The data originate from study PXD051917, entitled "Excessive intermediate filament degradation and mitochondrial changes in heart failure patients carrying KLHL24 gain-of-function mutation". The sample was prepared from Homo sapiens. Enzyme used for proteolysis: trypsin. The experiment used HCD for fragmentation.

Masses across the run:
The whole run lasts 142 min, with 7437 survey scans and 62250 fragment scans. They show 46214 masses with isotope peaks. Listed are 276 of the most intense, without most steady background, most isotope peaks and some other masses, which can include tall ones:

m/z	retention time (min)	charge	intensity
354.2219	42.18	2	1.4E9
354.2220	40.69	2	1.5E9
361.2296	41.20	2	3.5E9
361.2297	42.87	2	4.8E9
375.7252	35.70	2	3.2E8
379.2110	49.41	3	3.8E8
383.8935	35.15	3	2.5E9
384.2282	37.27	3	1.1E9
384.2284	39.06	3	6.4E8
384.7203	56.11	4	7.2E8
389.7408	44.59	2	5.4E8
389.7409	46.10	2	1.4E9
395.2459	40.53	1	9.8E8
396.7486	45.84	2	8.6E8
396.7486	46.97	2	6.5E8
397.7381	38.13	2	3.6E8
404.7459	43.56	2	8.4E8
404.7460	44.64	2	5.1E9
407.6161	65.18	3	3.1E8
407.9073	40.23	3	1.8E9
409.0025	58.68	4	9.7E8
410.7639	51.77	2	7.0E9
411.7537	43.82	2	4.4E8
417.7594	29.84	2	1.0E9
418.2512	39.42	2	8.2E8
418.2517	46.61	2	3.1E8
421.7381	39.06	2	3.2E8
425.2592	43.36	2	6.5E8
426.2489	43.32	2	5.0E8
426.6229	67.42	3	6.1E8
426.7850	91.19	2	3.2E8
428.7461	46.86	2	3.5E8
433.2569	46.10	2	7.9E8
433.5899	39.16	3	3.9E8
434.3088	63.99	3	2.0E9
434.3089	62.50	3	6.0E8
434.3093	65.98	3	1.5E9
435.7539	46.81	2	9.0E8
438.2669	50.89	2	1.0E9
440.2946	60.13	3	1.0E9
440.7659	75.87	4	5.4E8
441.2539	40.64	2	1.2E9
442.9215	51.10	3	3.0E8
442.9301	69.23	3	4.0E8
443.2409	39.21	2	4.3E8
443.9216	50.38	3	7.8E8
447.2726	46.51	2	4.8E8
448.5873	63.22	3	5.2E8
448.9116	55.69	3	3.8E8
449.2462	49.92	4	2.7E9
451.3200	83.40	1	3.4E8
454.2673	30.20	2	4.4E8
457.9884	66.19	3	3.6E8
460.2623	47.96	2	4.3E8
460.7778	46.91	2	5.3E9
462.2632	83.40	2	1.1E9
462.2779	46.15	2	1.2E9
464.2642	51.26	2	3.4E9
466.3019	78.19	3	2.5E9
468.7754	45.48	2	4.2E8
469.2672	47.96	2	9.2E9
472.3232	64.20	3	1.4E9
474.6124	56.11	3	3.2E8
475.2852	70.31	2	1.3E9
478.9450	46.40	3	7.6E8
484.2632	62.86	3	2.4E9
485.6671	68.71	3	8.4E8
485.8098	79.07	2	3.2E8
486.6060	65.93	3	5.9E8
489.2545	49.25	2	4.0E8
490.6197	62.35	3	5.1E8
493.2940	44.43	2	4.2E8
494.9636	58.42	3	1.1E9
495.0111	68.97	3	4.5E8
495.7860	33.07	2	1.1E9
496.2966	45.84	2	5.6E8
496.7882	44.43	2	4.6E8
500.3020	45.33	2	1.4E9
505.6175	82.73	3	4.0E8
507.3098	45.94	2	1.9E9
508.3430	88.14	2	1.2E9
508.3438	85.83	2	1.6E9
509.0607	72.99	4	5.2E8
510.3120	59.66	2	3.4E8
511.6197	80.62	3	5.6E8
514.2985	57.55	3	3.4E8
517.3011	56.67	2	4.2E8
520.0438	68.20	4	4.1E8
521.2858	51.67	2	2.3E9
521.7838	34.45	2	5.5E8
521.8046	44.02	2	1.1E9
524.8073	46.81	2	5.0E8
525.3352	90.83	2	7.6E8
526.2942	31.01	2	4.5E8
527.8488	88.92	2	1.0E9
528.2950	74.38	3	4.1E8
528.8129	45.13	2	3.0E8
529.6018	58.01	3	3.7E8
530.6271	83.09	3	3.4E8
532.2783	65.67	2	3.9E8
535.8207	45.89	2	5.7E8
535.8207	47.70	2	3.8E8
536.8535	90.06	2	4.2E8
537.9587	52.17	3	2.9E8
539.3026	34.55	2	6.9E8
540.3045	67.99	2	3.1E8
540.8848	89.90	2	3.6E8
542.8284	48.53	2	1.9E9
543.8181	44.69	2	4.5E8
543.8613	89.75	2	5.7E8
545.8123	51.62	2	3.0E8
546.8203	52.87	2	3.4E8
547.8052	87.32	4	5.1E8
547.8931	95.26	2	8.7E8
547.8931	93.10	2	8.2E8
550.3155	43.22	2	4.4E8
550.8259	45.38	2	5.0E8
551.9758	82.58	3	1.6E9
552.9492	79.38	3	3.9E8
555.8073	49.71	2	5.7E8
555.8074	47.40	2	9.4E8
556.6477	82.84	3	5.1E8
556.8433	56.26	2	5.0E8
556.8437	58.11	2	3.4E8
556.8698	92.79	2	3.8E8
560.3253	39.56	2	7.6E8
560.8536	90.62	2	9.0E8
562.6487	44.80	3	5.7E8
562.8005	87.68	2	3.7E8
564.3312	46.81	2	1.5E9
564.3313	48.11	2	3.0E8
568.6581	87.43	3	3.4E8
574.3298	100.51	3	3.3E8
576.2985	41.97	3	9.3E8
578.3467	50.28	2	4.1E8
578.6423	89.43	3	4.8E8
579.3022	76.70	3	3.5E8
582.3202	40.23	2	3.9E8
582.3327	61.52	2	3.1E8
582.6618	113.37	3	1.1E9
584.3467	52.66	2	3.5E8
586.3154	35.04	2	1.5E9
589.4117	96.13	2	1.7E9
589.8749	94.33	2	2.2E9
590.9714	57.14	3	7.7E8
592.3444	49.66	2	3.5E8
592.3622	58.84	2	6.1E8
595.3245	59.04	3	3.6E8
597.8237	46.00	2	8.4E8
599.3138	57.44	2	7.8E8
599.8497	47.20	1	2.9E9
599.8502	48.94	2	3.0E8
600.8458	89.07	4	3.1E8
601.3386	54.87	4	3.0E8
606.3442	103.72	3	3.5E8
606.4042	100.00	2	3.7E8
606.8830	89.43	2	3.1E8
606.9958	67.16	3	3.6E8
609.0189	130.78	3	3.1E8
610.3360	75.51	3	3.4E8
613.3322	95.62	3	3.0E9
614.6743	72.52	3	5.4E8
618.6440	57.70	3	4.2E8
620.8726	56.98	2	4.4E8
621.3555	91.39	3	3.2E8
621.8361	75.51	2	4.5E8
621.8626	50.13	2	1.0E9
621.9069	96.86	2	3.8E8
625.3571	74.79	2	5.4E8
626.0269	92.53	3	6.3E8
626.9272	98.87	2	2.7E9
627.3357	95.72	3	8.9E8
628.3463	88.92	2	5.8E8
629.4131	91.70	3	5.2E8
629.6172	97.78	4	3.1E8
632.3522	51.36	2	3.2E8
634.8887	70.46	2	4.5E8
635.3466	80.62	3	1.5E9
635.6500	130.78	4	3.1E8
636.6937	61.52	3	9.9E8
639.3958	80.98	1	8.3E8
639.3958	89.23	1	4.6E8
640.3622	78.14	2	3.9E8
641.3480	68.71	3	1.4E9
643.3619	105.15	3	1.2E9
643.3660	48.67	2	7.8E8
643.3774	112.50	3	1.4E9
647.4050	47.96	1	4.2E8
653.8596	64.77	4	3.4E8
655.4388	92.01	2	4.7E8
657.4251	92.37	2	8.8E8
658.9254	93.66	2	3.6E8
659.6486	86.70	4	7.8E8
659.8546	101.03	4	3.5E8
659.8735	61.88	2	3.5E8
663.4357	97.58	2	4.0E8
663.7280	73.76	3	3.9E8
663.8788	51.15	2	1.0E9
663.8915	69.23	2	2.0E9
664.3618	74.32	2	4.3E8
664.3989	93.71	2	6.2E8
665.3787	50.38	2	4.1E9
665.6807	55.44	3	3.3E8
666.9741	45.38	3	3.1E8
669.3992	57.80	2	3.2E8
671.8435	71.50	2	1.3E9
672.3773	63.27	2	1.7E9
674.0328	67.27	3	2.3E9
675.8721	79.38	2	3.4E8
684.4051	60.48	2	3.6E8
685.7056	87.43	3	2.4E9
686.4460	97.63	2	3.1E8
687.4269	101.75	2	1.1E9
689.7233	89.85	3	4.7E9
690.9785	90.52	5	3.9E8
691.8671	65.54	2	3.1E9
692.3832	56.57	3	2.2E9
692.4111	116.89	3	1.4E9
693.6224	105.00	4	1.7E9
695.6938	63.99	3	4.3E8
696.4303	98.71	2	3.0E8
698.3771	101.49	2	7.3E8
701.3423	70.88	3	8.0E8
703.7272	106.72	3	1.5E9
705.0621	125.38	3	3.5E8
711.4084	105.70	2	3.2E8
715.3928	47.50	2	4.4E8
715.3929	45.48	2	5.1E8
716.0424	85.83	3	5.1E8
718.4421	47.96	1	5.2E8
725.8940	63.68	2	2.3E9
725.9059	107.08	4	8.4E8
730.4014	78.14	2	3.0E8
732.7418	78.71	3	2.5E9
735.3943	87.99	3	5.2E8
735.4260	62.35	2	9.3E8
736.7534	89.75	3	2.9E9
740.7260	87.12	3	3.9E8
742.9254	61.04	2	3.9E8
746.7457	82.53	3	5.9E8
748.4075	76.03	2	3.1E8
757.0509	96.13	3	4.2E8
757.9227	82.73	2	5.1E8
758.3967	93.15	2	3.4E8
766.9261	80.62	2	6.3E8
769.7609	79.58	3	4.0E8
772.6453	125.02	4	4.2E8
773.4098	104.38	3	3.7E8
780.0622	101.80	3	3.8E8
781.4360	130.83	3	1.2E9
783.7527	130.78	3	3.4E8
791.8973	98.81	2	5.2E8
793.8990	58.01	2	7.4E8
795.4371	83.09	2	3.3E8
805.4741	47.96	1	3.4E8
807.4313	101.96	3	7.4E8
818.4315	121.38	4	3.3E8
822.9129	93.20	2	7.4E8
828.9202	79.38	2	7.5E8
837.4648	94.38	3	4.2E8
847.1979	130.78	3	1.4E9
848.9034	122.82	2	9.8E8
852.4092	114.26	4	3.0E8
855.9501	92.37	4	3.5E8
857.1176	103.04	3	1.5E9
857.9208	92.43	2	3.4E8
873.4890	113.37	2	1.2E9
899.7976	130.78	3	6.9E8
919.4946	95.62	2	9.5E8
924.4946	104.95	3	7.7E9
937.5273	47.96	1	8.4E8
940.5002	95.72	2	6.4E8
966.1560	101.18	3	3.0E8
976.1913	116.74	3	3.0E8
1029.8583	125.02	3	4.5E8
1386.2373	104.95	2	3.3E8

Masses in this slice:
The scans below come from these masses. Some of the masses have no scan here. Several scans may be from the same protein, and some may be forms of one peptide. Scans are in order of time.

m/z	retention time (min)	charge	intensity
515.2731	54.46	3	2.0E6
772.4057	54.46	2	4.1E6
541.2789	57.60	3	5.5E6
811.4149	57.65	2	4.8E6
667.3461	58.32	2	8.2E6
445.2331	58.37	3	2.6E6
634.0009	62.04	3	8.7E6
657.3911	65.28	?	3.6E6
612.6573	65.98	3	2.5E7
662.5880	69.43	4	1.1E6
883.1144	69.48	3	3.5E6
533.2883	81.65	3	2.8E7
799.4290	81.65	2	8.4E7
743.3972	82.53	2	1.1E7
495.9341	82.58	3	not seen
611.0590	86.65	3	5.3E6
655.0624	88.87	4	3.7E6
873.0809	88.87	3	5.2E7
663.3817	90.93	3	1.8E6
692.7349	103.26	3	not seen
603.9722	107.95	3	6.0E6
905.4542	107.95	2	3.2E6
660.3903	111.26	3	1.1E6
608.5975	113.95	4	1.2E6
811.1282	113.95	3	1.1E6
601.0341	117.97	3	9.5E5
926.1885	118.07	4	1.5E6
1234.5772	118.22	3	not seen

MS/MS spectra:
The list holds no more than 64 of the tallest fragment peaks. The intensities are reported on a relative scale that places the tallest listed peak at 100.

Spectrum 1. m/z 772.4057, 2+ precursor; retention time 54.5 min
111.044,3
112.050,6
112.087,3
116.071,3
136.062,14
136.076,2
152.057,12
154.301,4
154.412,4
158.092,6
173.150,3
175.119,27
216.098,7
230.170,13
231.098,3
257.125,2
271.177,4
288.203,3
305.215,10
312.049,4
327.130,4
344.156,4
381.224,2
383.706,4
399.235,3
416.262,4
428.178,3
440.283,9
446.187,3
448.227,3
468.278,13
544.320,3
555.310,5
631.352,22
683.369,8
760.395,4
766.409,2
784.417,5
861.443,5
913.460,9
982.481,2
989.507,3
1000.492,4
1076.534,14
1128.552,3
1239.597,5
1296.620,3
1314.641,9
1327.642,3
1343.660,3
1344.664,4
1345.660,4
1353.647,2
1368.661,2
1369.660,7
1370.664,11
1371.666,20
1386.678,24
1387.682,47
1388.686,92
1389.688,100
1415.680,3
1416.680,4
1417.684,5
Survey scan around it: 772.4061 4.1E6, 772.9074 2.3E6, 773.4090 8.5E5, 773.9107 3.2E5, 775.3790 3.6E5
Assignments:
175.119 → y1
288.203 → y2
416.262 → y3
544.320 → y4
631.352 → y5
760.395 → y6
861.443 → y7
989.507 → y8
1076.534 → y9
468.278 → b1
555.310 → b2
683.369 → b3
784.417 → b4
913.460 → b5
1000.492 → b6
1128.552 → b7
158.092 → y1-NH3
271.177 → y2-NH3
399.235 → y3-NH3
766.409 → b4-H2O
982.481 → b6-H2O
440.283 → a1
344.156 → int. SQQ
446.187 → int. SQTE
112.087 → immonium R-NH3
136.076 → immonium Y
305.215 → intact tag
Candidate peptides:
* (tmtpro)-YSQTESQQIR - 99%

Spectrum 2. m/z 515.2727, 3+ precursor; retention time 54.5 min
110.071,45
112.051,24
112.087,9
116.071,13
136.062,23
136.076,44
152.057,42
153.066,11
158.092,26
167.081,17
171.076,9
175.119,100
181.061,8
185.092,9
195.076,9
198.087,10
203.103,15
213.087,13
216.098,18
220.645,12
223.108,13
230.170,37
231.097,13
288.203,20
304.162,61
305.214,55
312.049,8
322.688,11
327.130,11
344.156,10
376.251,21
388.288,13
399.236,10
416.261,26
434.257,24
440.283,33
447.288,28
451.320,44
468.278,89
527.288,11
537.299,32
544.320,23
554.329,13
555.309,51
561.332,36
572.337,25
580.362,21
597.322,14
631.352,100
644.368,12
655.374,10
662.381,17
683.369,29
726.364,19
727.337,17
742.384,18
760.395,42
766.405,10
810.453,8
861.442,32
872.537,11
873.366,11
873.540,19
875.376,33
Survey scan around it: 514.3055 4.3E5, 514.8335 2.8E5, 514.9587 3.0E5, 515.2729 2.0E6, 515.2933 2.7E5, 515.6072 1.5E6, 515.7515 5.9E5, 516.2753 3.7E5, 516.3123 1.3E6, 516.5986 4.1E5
The same neutral mass as scan 1, in a different charge state and at about the same time. The peaks in common include that scan's b3, y1, y2, y3, y4, y5, y6 and y7.
Assignments:
175.119 → y1
288.203 → y2
416.261 → y3
544.320 → y4
631.352 → y5
760.395 → y6
861.442 → y7
468.278 → b1
555.309 → b2
683.369 → b3
158.092 → y1-NH3
399.236 → y3-NH3
742.384 → y6-H2O
537.299 → b2-H2O
766.405 → b4-H2O
440.283 → a1
655.374 → a3
198.087 → int. SQ-H2O
203.103 → int. TE-CO
213.087 → int. TE-H2O
216.098 → int. SQ
231.097 → int. TE
344.156 → int. SQQ
112.087 → immonium R-NH3
136.076 → immonium Y
305.214 → intact tag
Candidate peptides:
* (tmtpro)-YSQTESQQIR - 99%

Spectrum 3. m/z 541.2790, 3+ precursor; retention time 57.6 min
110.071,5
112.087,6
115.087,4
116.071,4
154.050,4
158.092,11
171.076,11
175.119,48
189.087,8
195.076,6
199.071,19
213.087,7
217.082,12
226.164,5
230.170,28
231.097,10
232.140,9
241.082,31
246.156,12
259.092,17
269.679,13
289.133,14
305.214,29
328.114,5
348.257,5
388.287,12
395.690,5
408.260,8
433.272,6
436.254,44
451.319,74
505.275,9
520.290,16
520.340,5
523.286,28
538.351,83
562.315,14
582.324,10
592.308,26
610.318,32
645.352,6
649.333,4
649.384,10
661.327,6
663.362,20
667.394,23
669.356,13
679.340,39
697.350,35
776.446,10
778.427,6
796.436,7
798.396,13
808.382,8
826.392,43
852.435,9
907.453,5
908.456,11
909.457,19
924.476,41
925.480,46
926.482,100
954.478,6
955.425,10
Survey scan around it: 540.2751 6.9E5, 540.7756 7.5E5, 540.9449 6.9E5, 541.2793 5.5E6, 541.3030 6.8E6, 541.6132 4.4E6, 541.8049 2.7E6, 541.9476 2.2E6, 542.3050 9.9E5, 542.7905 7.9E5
Assignments:
451.319 → y1
226.164 → y1++
538.351 → y2
269.679 → y2++
667.394 → y3
796.436 → y4
925.480 → y5
436.254 → b1
523.286 → b2
610.318 → b3
697.350 → b4
826.392 → b5
520.340 → y2-H2O
649.384 → y3-H2O
778.427 → y4-H2O
908.456 → y5-NH3
505.275 → b2-H2O
592.308 → b3-H2O
679.340 → b4-H2O
808.382 → b5-H2O
408.260 → a1
582.324 → a3
669.356 → a4
798.396 → a5
189.087 → int. SE-CO
199.071 → int. SE-H2O
217.082 → int. SE
231.097 → int. EE-CO
241.082 → int. EE-H2O
259.092 → int. EE
305.214 → intact tag
Candidate peptides:
* (tmtpro)-MSSSEEESK(tmtpro) - 99%

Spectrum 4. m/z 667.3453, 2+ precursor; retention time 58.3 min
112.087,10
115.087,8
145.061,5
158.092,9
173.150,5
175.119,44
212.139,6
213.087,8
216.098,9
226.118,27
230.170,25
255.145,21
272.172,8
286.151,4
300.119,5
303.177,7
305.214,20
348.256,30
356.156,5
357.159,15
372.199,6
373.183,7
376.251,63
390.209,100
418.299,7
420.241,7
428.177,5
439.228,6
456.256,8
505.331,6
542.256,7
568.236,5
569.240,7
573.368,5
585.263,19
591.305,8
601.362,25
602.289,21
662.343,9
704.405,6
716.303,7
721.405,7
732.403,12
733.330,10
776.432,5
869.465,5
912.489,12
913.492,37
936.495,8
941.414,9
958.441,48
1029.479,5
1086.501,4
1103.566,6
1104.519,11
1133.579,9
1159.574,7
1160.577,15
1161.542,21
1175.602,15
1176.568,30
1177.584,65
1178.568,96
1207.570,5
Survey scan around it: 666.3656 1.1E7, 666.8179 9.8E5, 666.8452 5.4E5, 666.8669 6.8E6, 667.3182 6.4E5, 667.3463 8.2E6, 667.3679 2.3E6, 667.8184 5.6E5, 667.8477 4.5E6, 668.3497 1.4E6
Assignments:
175.119 → y1
303.177 → y2
390.209 → y3
602.289 → y5
733.330 → y6
958.441 → y8
376.251 → b1
601.362 → b3
732.403 → b4
1159.574 → b8
158.092 → y1-NH3
286.151 → y2-NH3
372.199 → y3-H2O
373.183 → y3-NH3
585.263 → y5-NH3
716.303 → y6-NH3
941.414 → y8-NH3
348.256 → a1
573.368 → a3
704.405 → a4
213.087 → int. PD
216.098 → int. SQ
226.118 → int. PQ
300.119 → int. PDS
357.159 → int. PQM
428.177 → int. PDSQ
569.240 → int. PQMPD
112.087 → immonium R-NH3
305.214 → intact tag
Candidate peptides:
* (tmtpro)-APQMPDSQR - 99%
Probably co-isolated: (tmtpro)-DGNALTPSPR, 2+, precursor 666.37. Ions: y2 272.172, y4 456.256, b3 591.305, b4 662.343, y9 912.489

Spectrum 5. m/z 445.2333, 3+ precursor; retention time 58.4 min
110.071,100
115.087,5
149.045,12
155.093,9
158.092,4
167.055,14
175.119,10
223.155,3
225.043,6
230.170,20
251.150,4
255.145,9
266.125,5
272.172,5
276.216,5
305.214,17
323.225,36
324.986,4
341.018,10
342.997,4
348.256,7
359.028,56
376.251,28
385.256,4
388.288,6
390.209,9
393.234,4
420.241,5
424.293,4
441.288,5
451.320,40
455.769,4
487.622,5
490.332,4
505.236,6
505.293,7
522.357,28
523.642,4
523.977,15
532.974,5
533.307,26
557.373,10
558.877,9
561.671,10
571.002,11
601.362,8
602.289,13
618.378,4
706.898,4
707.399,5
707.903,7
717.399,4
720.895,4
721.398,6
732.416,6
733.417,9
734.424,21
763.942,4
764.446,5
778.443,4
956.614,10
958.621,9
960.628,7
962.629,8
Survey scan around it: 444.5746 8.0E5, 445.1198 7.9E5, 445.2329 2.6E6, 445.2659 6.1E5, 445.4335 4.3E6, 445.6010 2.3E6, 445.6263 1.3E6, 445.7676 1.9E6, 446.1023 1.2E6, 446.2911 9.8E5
The same neutral mass as scan 4, in a different charge state and at about the same time. The peaks in common include that scan's b1, b3, y1, y3 and y5.
Assignments:
175.119 → y1
390.209 → y3
505.236 → y4
602.289 → y5
376.251 → b1
601.362 → b3
158.092 → y1-NH3
348.256 → a1
305.214 → intact tag
Candidate peptides:
* (tmtpro)-APQMPDSQR - 90%

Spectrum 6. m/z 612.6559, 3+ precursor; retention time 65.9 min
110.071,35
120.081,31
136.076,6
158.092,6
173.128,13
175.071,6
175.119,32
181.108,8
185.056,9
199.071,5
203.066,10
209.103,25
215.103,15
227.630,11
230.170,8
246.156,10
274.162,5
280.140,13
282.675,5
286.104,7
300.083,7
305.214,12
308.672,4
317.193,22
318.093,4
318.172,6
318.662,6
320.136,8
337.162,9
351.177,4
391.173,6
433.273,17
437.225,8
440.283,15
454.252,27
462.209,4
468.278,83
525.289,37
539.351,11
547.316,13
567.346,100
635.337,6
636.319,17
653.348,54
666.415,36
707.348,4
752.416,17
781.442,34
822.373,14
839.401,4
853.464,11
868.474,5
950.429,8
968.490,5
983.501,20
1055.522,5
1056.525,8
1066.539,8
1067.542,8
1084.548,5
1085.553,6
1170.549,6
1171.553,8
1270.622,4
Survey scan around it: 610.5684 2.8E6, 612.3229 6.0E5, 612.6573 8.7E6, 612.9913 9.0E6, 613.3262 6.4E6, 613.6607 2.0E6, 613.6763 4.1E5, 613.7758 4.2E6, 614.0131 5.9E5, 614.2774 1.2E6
Assignments:
175.119 → y1
246.156 → y2
317.193 → y3
454.252 → y4
227.630 → y4++
525.289 → y5
653.348 → y6
752.416 → y7
853.464 → y8
968.490 → y9
1055.522 → y10
1170.549 → y11
468.278 → b1
567.346 → b2
666.415 → b3
781.442 → b4
868.474 → b5
983.501 → b6
1084.548 → b7
158.092 → y1-NH3
437.225 → y4-NH3
636.319 → y6-NH3
318.662 → y6-NH3++
1066.539 → b7-H2O
440.283 → a1
539.351 → a2
175.071 → int. DS-CO
181.108 → int. AH-CO
185.056 → int. DS-H2O
203.066 → int. DS
209.103 → int. AH
215.103 → int. VD
280.140 → int. AHA
300.083 → int. DSD-H2O
318.093 → int. DSD
337.162 → int. QAH
351.177 → int. AHAA
110.071 → immonium H
136.076 → immonium Y
305.214 → intact tag
1067.542 → b7-H2O isotope
1085.553 → b7 isotope
1171.553 → y11 isotope
Candidate peptides:
* (tmtpro)-YVVDSDTVQAHAAR - 99%

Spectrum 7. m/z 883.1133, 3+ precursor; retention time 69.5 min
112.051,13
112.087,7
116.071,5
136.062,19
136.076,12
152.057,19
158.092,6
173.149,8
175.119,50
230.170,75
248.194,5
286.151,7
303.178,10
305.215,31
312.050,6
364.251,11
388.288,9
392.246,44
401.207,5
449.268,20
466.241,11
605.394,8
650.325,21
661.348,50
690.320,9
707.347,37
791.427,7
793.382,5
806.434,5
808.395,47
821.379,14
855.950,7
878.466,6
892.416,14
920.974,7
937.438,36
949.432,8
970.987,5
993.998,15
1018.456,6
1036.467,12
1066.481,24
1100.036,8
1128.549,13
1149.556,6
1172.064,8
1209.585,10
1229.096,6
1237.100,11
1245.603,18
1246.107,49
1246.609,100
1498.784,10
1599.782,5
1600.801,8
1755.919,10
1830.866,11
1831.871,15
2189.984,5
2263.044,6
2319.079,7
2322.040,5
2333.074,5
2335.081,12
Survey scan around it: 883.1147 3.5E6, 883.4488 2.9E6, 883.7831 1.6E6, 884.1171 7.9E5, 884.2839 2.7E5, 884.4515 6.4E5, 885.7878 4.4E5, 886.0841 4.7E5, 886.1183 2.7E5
Assignments:
175.119 → y1
303.178 → y2
466.241 → y3
650.325 → y5
707.347 → y6
808.395 → y7
937.438 → y8
1066.481 → y9
1498.784 → y10
806.434 → y11++
1755.919 → y13
878.466 → y13++
993.998 → y15++
1100.036 → y17++
1128.549 → y18++
392.246 → b1
449.268 → b2
661.348 → b4
821.379 → b5
892.416 → b6
949.432 → b7
1036.467 → b8
1149.556 → b9
791.427 → b10++
855.950 → b11++
158.092 → y1-NH3
286.151 → y2-NH3
690.320 → y6-NH3
1018.456 → b8-H2O
364.251 → a1
793.382 → a5
112.087 → immonium R-NH3
136.076 → immonium Y
305.215 → intact tag
Candidate peptides:
* (tmtpro)-SGPDC(cam)AGSLK(tmtpro)EETGPSYQR - 99%

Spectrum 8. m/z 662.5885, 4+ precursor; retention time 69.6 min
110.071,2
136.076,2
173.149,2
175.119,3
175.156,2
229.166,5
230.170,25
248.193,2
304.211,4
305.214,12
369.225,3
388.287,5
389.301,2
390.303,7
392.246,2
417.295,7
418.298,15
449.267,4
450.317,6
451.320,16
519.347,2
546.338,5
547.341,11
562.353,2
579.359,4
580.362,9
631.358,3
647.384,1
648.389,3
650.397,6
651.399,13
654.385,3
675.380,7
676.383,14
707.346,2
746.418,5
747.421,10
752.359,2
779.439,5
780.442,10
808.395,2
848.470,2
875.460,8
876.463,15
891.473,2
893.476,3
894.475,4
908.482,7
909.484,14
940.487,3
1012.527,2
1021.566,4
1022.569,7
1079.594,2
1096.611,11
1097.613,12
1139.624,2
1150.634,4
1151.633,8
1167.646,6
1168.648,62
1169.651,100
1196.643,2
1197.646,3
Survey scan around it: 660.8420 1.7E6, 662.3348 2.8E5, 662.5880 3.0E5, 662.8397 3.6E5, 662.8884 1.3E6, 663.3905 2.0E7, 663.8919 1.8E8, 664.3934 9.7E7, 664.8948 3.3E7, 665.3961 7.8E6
The same neutral mass as scan 7, in a different charge state and at about the same time. The peaks in common include scan 7's b1, b2, y1, y6 and y7.
Assignments:
175.119 → y1
707.346 → y6
808.395 → y7
392.246 → b1
449.267 → b2
136.076 → immonium Y
305.214 → intact tag
Candidate peptides:
* (tmtpro)-SGPDC(cam)AGSLK(tmtpro)EETGPSYQR - 90%

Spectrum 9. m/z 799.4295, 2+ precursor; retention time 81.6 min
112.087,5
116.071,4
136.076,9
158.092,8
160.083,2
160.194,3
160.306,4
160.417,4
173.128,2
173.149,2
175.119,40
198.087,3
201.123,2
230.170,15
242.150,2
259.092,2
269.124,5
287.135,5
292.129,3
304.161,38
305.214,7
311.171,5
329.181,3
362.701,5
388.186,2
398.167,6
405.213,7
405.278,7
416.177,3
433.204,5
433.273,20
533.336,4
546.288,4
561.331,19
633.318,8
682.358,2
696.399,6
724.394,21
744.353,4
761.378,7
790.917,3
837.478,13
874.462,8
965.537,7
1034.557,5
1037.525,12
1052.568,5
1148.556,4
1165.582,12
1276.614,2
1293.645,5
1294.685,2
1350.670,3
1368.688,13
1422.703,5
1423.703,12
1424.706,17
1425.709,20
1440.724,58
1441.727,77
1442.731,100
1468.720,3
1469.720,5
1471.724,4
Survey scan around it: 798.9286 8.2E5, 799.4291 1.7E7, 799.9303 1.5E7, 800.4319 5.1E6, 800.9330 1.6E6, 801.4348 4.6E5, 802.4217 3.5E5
Assignments:
175.119 → y1
304.161 → y2
433.204 → y3
546.288 → y4
633.318 → y5
761.378 → y6
874.462 → y7
1037.525 → y8
1165.582 → y9
433.273 → b1
561.331 → b2
724.394 → b3
837.478 → b4
965.537 → b5
1052.568 → b6
1294.685 → b8
158.092 → y1-NH3
287.135 → y2-NH3
416.177 → y3-NH3
744.353 → y6-NH3
1148.556 → y9-NH3
1034.557 → b6-H2O
405.278 → a1
533.336 → a2
696.399 → a3
790.917 → p-NH3++
311.171 → int. LQS-H2O
329.181 → int. LQS
405.213 → int. QYL
112.087 → immonium R-NH3
136.076 → immonium Y
305.214 → intact tag
Candidate peptides:
* (tmtpro)-QQYLQSIEER - 99%

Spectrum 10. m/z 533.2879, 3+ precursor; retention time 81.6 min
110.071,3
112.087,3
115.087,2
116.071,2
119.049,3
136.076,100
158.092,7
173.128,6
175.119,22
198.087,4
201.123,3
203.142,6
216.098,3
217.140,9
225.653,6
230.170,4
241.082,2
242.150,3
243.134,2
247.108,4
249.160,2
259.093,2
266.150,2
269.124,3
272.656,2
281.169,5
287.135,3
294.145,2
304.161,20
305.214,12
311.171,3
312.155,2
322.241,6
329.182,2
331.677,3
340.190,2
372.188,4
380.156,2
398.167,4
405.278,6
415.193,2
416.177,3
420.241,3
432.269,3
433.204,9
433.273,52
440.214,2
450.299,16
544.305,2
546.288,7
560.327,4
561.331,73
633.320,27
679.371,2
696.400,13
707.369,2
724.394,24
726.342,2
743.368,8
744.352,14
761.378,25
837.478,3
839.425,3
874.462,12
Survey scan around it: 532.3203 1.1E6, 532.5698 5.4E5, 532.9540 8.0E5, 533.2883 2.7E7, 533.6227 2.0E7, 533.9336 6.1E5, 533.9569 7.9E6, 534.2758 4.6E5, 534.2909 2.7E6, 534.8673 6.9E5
Same neutral mass as scan 9, in a different charge state and at about the same time. Shared peaks include that scan's b4, y1, y2, y3, y4, y5, y6 and y7.
Assignments:
175.119 → y1
304.161 → y2
433.204 → y3
546.288 → y4
633.320 → y5
761.378 → y6
874.462 → y7
433.273 → b1
561.331 → b2
724.394 → b3
837.478 → b4
158.092 → y1-NH3
287.135 → y2-NH3
415.193 → y3-H2O
416.177 → y3-NH3
743.368 → y6-H2O
744.352 → y6-NH3
372.188 → y6-H2O++
544.305 → b2-NH3
707.369 → b3-NH3
405.278 → a1
696.400 → a3
173.128 → int. SI-CO
198.087 → int. QS-H2O
201.123 → int. SI
216.098 → int. QS
241.082 → int. EE-H2O
242.150 → int. LQ
243.134 → int. IE
259.093 → int. EE
311.171 → int. LQS-H2O
329.182 → int. LQS
112.087 → immonium R-NH3
136.076 → immonium Y
305.214 → intact tag
Candidate peptides:
* (tmtpro)-QQYLQSIEER - 99%

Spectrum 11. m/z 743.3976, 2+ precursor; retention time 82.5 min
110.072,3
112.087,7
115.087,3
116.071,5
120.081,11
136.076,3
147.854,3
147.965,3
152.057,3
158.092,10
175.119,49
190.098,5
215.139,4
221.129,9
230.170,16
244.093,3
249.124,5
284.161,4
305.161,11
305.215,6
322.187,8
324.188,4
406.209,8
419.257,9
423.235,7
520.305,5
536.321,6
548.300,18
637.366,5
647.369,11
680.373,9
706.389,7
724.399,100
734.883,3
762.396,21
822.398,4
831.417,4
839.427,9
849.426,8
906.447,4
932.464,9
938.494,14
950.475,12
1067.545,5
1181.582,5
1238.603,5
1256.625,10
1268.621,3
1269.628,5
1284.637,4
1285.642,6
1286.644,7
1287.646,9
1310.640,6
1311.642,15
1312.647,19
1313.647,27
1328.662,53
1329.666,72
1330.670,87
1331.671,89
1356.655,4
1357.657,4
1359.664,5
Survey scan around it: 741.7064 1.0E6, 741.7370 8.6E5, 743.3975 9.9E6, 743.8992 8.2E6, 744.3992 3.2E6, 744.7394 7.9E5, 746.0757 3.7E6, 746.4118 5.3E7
Assignments:
175.119 → y1
322.187 → y2
423.235 → y3
536.321 → y4
637.366 → y5
724.399 → y6
839.427 → y7
938.494 → y8
1067.545 → y9
419.257 → b1
548.300 → b2
647.369 → b3
762.396 → b4
849.426 → b5
950.475 → b6
158.092 → y1-NH3
305.161 → y2-NH3
406.209 → y3-NH3
706.389 → y6-H2O
822.398 → y7-NH3
831.417 → b5-H2O
932.464 → b6-H2O
520.305 → a2
734.883 → p-NH3++
215.139 → int. TL
221.129 → int. TF-CO
249.124 → int. TF
112.087 → immonium R-NH3
120.081 → immonium F
305.215 → intact tag
Candidate peptides:
* (tmtpro)-NEVDSTLTFR - 99%

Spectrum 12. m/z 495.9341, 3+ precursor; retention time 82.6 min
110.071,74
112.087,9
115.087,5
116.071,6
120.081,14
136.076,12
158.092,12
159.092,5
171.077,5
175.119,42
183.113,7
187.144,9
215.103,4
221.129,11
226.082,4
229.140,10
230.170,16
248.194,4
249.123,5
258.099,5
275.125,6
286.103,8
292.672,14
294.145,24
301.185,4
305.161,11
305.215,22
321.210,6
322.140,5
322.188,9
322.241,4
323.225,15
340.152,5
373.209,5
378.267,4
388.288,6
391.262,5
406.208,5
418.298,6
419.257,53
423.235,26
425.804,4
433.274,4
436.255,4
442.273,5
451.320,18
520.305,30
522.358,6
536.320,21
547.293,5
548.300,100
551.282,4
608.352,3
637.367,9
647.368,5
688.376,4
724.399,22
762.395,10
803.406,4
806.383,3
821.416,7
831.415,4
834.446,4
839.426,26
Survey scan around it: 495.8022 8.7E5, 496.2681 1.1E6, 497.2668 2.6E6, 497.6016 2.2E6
The same neutral mass as scan 11, at another charge and at about the same time. Shared peaks include that scan's b4, y1, y2, y3, y4, y5, y6 and y7.
Assignments:
175.119 → y1
322.188 → y2
423.235 → y3
536.320 → y4
637.367 → y5
724.399 → y6
839.426 → y7
419.257 → b1
548.300 → b2
647.368 → b3
762.395 → b4
158.092 → y1-NH3
305.161 → y2-NH3
406.208 → y3-NH3
821.416 → y7-H2O
831.415 → b5-H2O
391.262 → a1
520.305 → a2
215.103 → int. VD
221.129 → int. TF-CO
249.123 → int. TF
112.087 → immonium R-NH3
120.081 → immonium F
305.215 → intact tag
Candidate peptides:
* (tmtpro)-NEVDSTLTFR - 99%

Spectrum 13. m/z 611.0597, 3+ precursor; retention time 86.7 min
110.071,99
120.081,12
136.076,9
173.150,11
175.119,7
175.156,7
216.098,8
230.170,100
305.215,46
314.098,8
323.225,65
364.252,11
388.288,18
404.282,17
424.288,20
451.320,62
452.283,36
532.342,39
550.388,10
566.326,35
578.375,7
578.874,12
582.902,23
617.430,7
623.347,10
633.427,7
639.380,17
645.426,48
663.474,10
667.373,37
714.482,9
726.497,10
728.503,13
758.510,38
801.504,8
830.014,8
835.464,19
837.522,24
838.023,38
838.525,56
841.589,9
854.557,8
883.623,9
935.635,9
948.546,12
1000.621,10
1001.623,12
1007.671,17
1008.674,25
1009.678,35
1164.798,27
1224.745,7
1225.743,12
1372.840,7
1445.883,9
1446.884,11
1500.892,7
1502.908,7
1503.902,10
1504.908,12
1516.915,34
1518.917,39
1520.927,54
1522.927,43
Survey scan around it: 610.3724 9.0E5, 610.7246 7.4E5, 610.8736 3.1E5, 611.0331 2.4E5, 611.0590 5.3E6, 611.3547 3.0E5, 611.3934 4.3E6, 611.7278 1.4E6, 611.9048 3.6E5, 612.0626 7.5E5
Assignments:
451.320 → y1
883.623 → y2
1164.798 → y5
582.902 → y5++
633.427 → y6++
452.283 → b1
566.326 → b2
667.373 → b3
835.464 → b5
948.546 → b6
424.288 → a1
639.380 → a3
617.430 → int. ALK(tmtpro)
714.482 → int. PALK(tmtpro)
120.081 → immonium F
305.215 → intact tag
Candidate peptides:
* (tmtpro)-FNTPALK(tmtpro)K(tmtpro) - 99%

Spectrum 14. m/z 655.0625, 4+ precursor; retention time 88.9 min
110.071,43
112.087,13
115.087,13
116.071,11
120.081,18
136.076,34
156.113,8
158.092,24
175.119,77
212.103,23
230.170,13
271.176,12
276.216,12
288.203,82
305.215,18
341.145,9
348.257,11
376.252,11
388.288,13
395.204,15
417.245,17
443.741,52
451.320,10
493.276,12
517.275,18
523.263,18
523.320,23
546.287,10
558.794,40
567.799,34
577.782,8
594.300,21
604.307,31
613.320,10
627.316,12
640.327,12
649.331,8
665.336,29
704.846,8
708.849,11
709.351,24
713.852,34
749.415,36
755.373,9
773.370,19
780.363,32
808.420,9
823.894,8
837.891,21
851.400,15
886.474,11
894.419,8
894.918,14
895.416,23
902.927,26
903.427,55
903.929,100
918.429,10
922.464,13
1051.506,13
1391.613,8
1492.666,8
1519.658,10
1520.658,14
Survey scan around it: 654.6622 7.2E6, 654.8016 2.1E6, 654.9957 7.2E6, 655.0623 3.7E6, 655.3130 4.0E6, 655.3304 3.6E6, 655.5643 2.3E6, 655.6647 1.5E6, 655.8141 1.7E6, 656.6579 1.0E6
Assignments:
175.119 → y1
395.204 → y3
523.263 → y4
594.300 → y5
665.336 → y6
780.363 → y7
851.400 → y8
376.252 → b1
523.320 → b2
749.415 → b4
886.474 → b5
443.741 → b5++
517.275 → b6++
567.799 → b7++
649.331 → b8++
713.852 → b9++
158.092 → y1-NH3
558.794 → b7-H2O++
640.327 → b8-H2O++
704.846 → b9-H2O++
348.257 → a1
212.103 → int. PN
341.145 → int. EPN
110.071 → immonium H
112.087 → immonium R-NH3
120.081 → immonium F
136.076 → immonium Y
305.215 → intact tag
Candidate peptides:
* (tmtpro)-AFPEHFTYEPNEADAAQGYR - 99%

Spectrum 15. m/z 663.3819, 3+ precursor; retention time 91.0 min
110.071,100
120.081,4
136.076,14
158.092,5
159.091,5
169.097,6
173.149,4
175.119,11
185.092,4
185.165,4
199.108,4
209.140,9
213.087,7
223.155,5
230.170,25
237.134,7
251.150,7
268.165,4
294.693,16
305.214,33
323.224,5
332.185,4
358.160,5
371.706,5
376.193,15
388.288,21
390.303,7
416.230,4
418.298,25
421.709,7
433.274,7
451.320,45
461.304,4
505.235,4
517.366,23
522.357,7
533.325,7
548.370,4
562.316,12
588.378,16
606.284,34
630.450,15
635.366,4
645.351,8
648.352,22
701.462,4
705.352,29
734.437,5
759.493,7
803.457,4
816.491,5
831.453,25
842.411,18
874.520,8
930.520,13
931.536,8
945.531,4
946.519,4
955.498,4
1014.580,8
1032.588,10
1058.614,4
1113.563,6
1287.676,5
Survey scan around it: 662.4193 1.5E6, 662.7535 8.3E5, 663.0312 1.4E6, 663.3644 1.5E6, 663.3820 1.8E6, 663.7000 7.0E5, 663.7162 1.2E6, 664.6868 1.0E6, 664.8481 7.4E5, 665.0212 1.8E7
Assignments:
451.320 → y1
588.378 → y2
294.693 → y2++
701.462 → y3
816.491 → y4
945.531 → y5
1058.614 → y6
433.274 → b1
562.316 → b2
831.453 → b5
930.520 → b6
1287.676 → b9
645.351 → b3-H2O
635.366 → a3
803.457 → a5
268.165 → int. PAV
358.160 → int. LED
110.071 → immonium H
305.214 → intact tag
Candidate peptides:
* (tmtpro)-QETPAVLEDLHK(tmtpro) - 99%

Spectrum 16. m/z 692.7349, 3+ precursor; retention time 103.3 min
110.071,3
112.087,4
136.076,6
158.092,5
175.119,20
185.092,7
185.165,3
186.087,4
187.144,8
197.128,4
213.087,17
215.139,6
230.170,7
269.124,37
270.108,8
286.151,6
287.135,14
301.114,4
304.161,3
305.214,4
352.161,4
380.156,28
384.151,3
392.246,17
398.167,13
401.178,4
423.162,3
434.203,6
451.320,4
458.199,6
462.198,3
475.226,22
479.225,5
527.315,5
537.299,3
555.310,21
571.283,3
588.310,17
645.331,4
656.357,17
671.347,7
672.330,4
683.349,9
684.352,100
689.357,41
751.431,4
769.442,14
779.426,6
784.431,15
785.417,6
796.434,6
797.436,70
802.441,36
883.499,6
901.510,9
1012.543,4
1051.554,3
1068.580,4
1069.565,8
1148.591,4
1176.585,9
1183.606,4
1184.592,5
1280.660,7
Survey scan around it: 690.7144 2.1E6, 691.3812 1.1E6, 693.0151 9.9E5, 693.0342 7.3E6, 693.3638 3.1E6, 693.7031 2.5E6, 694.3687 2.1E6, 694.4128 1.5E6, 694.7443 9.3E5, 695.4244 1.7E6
Assignments: no assignments
Candidate peptides: no peptide assigned

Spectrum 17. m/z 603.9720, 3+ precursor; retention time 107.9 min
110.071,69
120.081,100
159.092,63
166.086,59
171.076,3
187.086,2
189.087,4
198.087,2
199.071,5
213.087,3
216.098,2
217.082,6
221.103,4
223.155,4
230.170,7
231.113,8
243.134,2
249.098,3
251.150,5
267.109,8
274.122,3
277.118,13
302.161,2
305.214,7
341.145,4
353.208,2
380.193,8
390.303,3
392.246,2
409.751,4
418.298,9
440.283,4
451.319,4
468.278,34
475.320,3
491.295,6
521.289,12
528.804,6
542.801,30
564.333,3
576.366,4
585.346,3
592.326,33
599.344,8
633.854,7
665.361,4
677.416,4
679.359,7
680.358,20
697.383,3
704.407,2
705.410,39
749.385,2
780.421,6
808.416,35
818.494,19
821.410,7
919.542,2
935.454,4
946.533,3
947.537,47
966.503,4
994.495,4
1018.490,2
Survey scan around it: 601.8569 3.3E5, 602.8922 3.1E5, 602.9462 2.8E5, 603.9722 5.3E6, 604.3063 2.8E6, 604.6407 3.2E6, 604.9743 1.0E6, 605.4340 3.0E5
Assignments:
166.086 → y1
392.246 → b1
521.289 → b2
592.326 → b3
705.410 → b4
818.494 → b5
947.537 → b6
542.801 → b7++
599.344 → b8++
679.359 → b9++
277.118 → y2-H2O
749.385 → b11-H2O++
564.333 → a3
677.416 → a4
919.542 → a6
189.087 → int. SE-CO
199.071 → int. SE-H2O
217.082 → int. SE
223.155 → int. HL-CO
243.134 → int. IE
249.098 → int. EH-H2O
251.150 → int. HL
267.109 → int. EH
274.122 → int. LC(cam)
380.193 → int. IEH
110.071 → immonium H
120.081 → immonium F
305.214 → intact tag
Candidate peptides:
* (tmtpro)-SEAIIEHLC(cam)ASEF - 99%

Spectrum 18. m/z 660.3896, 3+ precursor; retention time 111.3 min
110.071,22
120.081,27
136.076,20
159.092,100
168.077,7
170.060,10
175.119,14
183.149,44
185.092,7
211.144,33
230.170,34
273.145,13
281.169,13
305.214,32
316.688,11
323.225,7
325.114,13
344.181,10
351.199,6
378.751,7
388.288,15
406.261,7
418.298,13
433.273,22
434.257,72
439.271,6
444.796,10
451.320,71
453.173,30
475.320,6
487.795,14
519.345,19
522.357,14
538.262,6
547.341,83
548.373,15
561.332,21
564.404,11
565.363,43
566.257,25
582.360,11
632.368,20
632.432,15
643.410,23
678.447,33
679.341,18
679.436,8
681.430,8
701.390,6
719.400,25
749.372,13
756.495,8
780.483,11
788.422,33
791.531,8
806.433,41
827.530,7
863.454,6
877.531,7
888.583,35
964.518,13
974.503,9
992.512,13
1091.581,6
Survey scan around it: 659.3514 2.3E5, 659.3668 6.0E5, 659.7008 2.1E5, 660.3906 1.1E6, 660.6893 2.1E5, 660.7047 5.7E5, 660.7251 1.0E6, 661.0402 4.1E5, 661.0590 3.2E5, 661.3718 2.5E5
Assignments:
451.320 → y1
565.363 → y2
678.447 → y3
791.531 → y4
888.583 → y5
444.796 → y5++
433.273 → b1
561.332 → b2
632.368 → b3
719.400 → b4
806.433 → b5
992.512 → b6
1091.581 → b7
701.390 → b4-H2O
788.422 → b5-H2O
974.503 → b6-H2O
964.518 → a6
159.092 → immonium W
305.214 → intact tag
Candidate peptides:
* (tmtpro)-QQASSWVPLLNK(tmtpro) - 99%

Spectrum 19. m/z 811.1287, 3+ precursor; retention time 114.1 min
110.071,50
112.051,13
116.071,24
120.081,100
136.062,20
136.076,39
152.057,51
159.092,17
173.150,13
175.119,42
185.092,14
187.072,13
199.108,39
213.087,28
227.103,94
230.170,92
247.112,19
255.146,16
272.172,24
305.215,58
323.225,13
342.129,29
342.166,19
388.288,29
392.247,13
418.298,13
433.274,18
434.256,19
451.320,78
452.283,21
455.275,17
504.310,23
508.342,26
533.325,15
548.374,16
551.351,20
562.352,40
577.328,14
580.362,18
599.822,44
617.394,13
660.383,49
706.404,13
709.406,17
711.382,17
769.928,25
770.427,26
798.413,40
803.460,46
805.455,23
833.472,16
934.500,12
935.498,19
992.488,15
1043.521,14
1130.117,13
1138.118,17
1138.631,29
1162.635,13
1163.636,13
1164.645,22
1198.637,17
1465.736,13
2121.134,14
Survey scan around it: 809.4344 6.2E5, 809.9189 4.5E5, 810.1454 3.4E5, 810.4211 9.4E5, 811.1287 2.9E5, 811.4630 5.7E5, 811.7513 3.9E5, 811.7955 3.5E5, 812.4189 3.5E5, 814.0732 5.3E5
Assignments:
451.320 → y1
580.362 → y2
709.406 → y3
434.256 → b1
533.325 → b2
1198.637 → b8
599.822 → b8++
769.928 → b11++
562.352 → y2-H2O
305.215 → intact tag
770.427 → b11++ isotope
Candidate peptides:
* (tmtpro)-EVPRAPEDVIQALEEK(tmtpro) - 99%

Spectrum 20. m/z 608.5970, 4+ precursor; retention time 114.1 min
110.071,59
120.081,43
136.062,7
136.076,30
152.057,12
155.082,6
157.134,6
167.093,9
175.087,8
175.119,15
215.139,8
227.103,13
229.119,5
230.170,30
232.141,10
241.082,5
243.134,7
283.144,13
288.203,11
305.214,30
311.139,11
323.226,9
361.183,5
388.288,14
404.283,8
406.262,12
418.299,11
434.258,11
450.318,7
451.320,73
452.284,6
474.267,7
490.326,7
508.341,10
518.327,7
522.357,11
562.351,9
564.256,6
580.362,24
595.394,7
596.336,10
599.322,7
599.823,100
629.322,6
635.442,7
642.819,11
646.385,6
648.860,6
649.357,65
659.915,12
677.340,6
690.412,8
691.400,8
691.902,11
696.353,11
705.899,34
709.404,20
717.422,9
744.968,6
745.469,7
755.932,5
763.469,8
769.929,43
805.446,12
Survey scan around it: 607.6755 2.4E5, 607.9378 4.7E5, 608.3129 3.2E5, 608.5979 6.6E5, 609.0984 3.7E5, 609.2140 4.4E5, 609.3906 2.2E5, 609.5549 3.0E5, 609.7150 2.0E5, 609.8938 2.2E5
The same neutral mass as scan 19, at another charge and at about the same time. The peaks in common include scan 19's b1, b8++, b11++, y1, y2 and y3.
Assignments:
451.320 → y1
580.362 → y2
709.404 → y3
434.258 → b1
599.823 → b8++
649.357 → b9++
705.899 → b10++
769.929 → b11++
805.446 → b12++
562.351 → y2-H2O
691.400 → y3-H2O
406.262 → a1
215.139 → int. LE-CO
227.103 → int. PE
243.134 → int. LE
305.214 → intact tag
Candidate peptides:
* (tmtpro)-EVPRAPEDVIQALEEK(tmtpro) - 99%

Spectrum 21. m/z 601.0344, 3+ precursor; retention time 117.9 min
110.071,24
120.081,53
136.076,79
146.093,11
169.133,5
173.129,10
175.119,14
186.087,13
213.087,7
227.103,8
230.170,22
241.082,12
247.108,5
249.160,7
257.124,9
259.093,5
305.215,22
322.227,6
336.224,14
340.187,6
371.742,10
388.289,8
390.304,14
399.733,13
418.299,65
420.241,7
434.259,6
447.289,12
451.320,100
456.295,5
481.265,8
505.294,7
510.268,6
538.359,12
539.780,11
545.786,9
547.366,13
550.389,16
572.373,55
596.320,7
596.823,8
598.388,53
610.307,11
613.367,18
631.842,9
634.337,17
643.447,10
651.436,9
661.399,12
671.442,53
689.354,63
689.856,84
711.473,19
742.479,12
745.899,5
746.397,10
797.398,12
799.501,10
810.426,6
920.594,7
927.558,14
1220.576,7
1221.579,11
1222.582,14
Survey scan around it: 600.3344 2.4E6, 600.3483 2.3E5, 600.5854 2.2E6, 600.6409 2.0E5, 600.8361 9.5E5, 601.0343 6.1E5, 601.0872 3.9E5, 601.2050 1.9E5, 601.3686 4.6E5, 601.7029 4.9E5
Assignments:
451.320 → y1
598.388 → y2
711.473 → y3
418.299 → b1
572.373 → b3
671.442 → b4
742.479 → b5
799.501 → b6
927.558 → b7
390.304 → a1
643.447 → a4
186.087 → int. GQ
257.124 → int. AGQ
510.268 → int. PGVAGQ
120.081 → immonium F
136.076 → immonium Y
305.215 → intact tag
Candidate peptides:
* (tmtpro)-LPGVAGQYLFK(tmtpro) - 99%

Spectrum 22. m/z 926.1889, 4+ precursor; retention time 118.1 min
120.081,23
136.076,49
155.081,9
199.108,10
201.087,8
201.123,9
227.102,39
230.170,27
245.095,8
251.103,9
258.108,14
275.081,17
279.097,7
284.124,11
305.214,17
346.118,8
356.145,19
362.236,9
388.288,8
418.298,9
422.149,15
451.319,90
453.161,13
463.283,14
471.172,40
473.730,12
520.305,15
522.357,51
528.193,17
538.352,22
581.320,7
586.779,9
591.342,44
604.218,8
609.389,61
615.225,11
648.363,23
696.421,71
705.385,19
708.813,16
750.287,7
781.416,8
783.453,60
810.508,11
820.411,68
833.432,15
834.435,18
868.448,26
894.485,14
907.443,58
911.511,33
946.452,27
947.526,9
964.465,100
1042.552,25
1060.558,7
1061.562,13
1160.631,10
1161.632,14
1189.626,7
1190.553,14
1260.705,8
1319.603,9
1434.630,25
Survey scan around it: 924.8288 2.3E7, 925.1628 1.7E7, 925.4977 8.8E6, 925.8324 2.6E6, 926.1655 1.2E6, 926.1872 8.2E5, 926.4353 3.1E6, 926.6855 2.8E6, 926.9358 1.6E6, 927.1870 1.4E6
Assignments:
451.319 → y1
522.357 → y2
609.389 → y3
696.421 → y4
783.453 → y5
911.511 → y6
1042.552 → y7
1189.626 → y8
362.236 → b1
463.283 → b2
520.305 → b3
591.342 → b4
648.363 → b5
705.385 → b6
820.411 → b7
907.443 → b8
964.465 → b9
1190.553 → b11
1319.603 → b12
1434.630 → b13
894.485 → y6-NH3
946.452 → b9-H2O
155.081 → int. GP
199.108 → int. PE-CO
201.087 → int. AE
201.123 → int. LS
227.102 → int. PE
251.103 → int. DY-CO
258.108 → int. GAE
275.081 → int. C(cam)N
279.097 → int. DY
284.124 → int. GPE
346.118 → int. AC(cam)N
356.145 → int. PEE
422.149 → int. C(cam)NF
471.172 → int. PEED
120.081 → immonium F
136.076 → immonium Y
305.214 → intact tag
Candidate peptides:
* (tmtpro)-GTGAGGDSGPEEDYLSLGAEAC(cam)NFMQSSSAK(tmtpro) - 99%

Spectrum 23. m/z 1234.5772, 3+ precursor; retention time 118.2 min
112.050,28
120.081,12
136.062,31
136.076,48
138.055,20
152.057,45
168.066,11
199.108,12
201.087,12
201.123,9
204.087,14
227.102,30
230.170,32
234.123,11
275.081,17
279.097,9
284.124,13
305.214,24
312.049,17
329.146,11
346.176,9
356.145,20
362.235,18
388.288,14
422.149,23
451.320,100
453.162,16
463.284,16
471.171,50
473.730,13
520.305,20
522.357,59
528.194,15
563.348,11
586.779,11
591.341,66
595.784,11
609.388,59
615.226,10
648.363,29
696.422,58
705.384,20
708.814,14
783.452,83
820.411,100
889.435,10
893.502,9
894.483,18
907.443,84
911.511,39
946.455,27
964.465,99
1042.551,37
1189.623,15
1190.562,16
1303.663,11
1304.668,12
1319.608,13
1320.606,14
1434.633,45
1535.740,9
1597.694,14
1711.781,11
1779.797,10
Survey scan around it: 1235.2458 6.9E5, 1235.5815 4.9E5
The same neutral mass as scan 22, in a different charge state and at about the same time. The peaks in common include that scan's y1, y2, y3, y4, y5, y6, y7 and y8.
Assignments:
451.320 → y1
522.357 → y2
609.388 → y3
696.422 → y4
783.452 → y5
911.511 → y6
1042.551 → y7
1189.623 → y8
1303.663 → y9
362.235 → b1
463.284 → b2
520.305 → b3
591.341 → b4
648.363 → b5
705.384 → b6
820.411 → b7
907.443 → b8
964.465 → b9
1190.562 → b11
1319.608 → b12
1434.633 → b13
1597.694 → b14
893.502 → y6-H2O
894.483 → y6-NH3
889.435 → b8-H2O
946.455 → b9-H2O
1779.797 → b16-H2O
563.348 → a4
199.108 → int. PE-CO
201.087 → int. AE
201.123 → int. LS
227.102 → int. PE
275.081 → int. C(cam)N
279.097 → int. DY
284.124 → int. GPE
329.146 → int. GAEA
356.145 → int. PEE
422.149 → int. C(cam)NF
471.171 → int. PEED
120.081 → immonium F
136.076 → immonium Y
305.214 → intact tag
1304.668 → y9 isotope
1320.606 → b12 isotope
Candidate peptides:
* (tmtpro)-GTGAGGDSGPEEDYLSLGAEAC(cam)NFMQSSSAK(tmtpro) - 99%

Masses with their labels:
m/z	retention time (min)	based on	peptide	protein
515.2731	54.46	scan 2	(tmtpro)-YSQTESQQIR	ATP13A3
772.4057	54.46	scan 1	(tmtpro)-YSQTESQQIR	ATP13A3
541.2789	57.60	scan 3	(tmtpro)-MSSSEEESK(tmtpro)	YARS1
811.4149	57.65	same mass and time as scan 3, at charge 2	(tmtpro)-MSSSEEESK(tmtpro)	YARS1
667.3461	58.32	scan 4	(tmtpro)-APQMPDSQR	SYNPO2
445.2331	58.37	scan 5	(tmtpro)-APQMPDSQR	SYNPO2
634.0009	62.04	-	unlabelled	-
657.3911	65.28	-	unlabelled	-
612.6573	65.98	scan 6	(tmtpro)-YVVDSDTVQAHAAR	SYNPO2
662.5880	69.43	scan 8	(tmtpro)-SGPDC(cam)AGSLK(tmtpro)EETGPSYQR	SYNPO2
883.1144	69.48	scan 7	(tmtpro)-SGPDC(cam)AGSLK(tmtpro)EETGPSYQR	SYNPO2
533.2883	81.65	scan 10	(tmtpro)-QQYLQSIEER	SDHB
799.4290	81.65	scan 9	(tmtpro)-QQYLQSIEER	SDHB
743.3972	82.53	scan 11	(tmtpro)-NEVDSTLTFR	SDHB
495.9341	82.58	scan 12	(tmtpro)-NEVDSTLTFR	SDHB
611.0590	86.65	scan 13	(tmtpro)-FNTPALK(tmtpro)K(tmtpro)	YARS1
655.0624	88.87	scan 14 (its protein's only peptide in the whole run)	(tmtpro)-AFPEHFTYEPNEADAAQGYR	GYS1 (rests on one peptide)
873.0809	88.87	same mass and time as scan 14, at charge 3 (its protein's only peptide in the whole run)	(tmtpro)-AFPEHFTYEPNEADAAQGYR	GYS1 (rests on one peptide)
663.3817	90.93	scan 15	(tmtpro)-QETPAVLEDLHK(tmtpro)	ATP13A3
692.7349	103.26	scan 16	unlabelled	-
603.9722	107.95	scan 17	(tmtpro)-SEAIIEHLC(cam)ASEF	SFRP1
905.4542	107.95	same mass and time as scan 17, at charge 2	(tmtpro)-SEAIIEHLC(cam)ASEF	SFRP1
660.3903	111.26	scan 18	(tmtpro)-QQASSWVPLLNK(tmtpro)	SFRP1
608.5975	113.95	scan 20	(tmtpro)-EVPRAPEDVIQALEEK(tmtpro)	METTL16
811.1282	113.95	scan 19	(tmtpro)-EVPRAPEDVIQALEEK(tmtpro)	METTL16
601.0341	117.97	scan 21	(tmtpro)-LPGVAGQYLFK(tmtpro)	METTL16
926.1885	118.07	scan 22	(tmtpro)-GTGAGGDSGPEEDYLSLGAEAC(cam)NFMQSSSAK(tmtpro)	SYNPO2
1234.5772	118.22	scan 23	(tmtpro)-GTGAGGDSGPEEDYLSLGAEAC(cam)NFMQSSSAK(tmtpro)	SYNPO2

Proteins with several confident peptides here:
- Scans 1, 2 and 15: 2 peptides of Polyamine-transporting ATPase 13A3 (ATP13A3, Q9H7F0). These scans cover residues 129-138 and 728-739 of its 1226 residues.
- Scans 3 and 13: 2 peptides of Tyrosine--tRNA ligase, cytoplasmic (YARS1, P54577). These scans cover residues 223-231 and 328-335 of its 528 residues.
- Scans 4, 5, 6, 7, 8, 22 and 23: 4 peptides of Synaptopodin-2 (SYNPO2, Q9UMS6). These scans cover residues 148-175, 722-752 and 886-899 of its 1093 residues.
- Scans 9, 10, 11 and 12: 2 peptides of Succinate dehydrogenase [ubiquinone] iron-sulfur subunit, mitochondrial (SDHB, P21912). These scans cover residues 81-90 and 168-177 of its 280 residues.
- Scans 17 and 18: 2 peptides of Secreted frizzled-related protein 1 (SFRP1, Q8N474). These scans cover residues 92-103 and 195-207 of its 314 residues.
- Scans 19, 20 and 21: 2 peptides of RNA N(6)-adenosine-methyltransferase METTL16 (METTL16, Q86W50). These scans cover residues 394-409 and 507-517 of its 562 residues.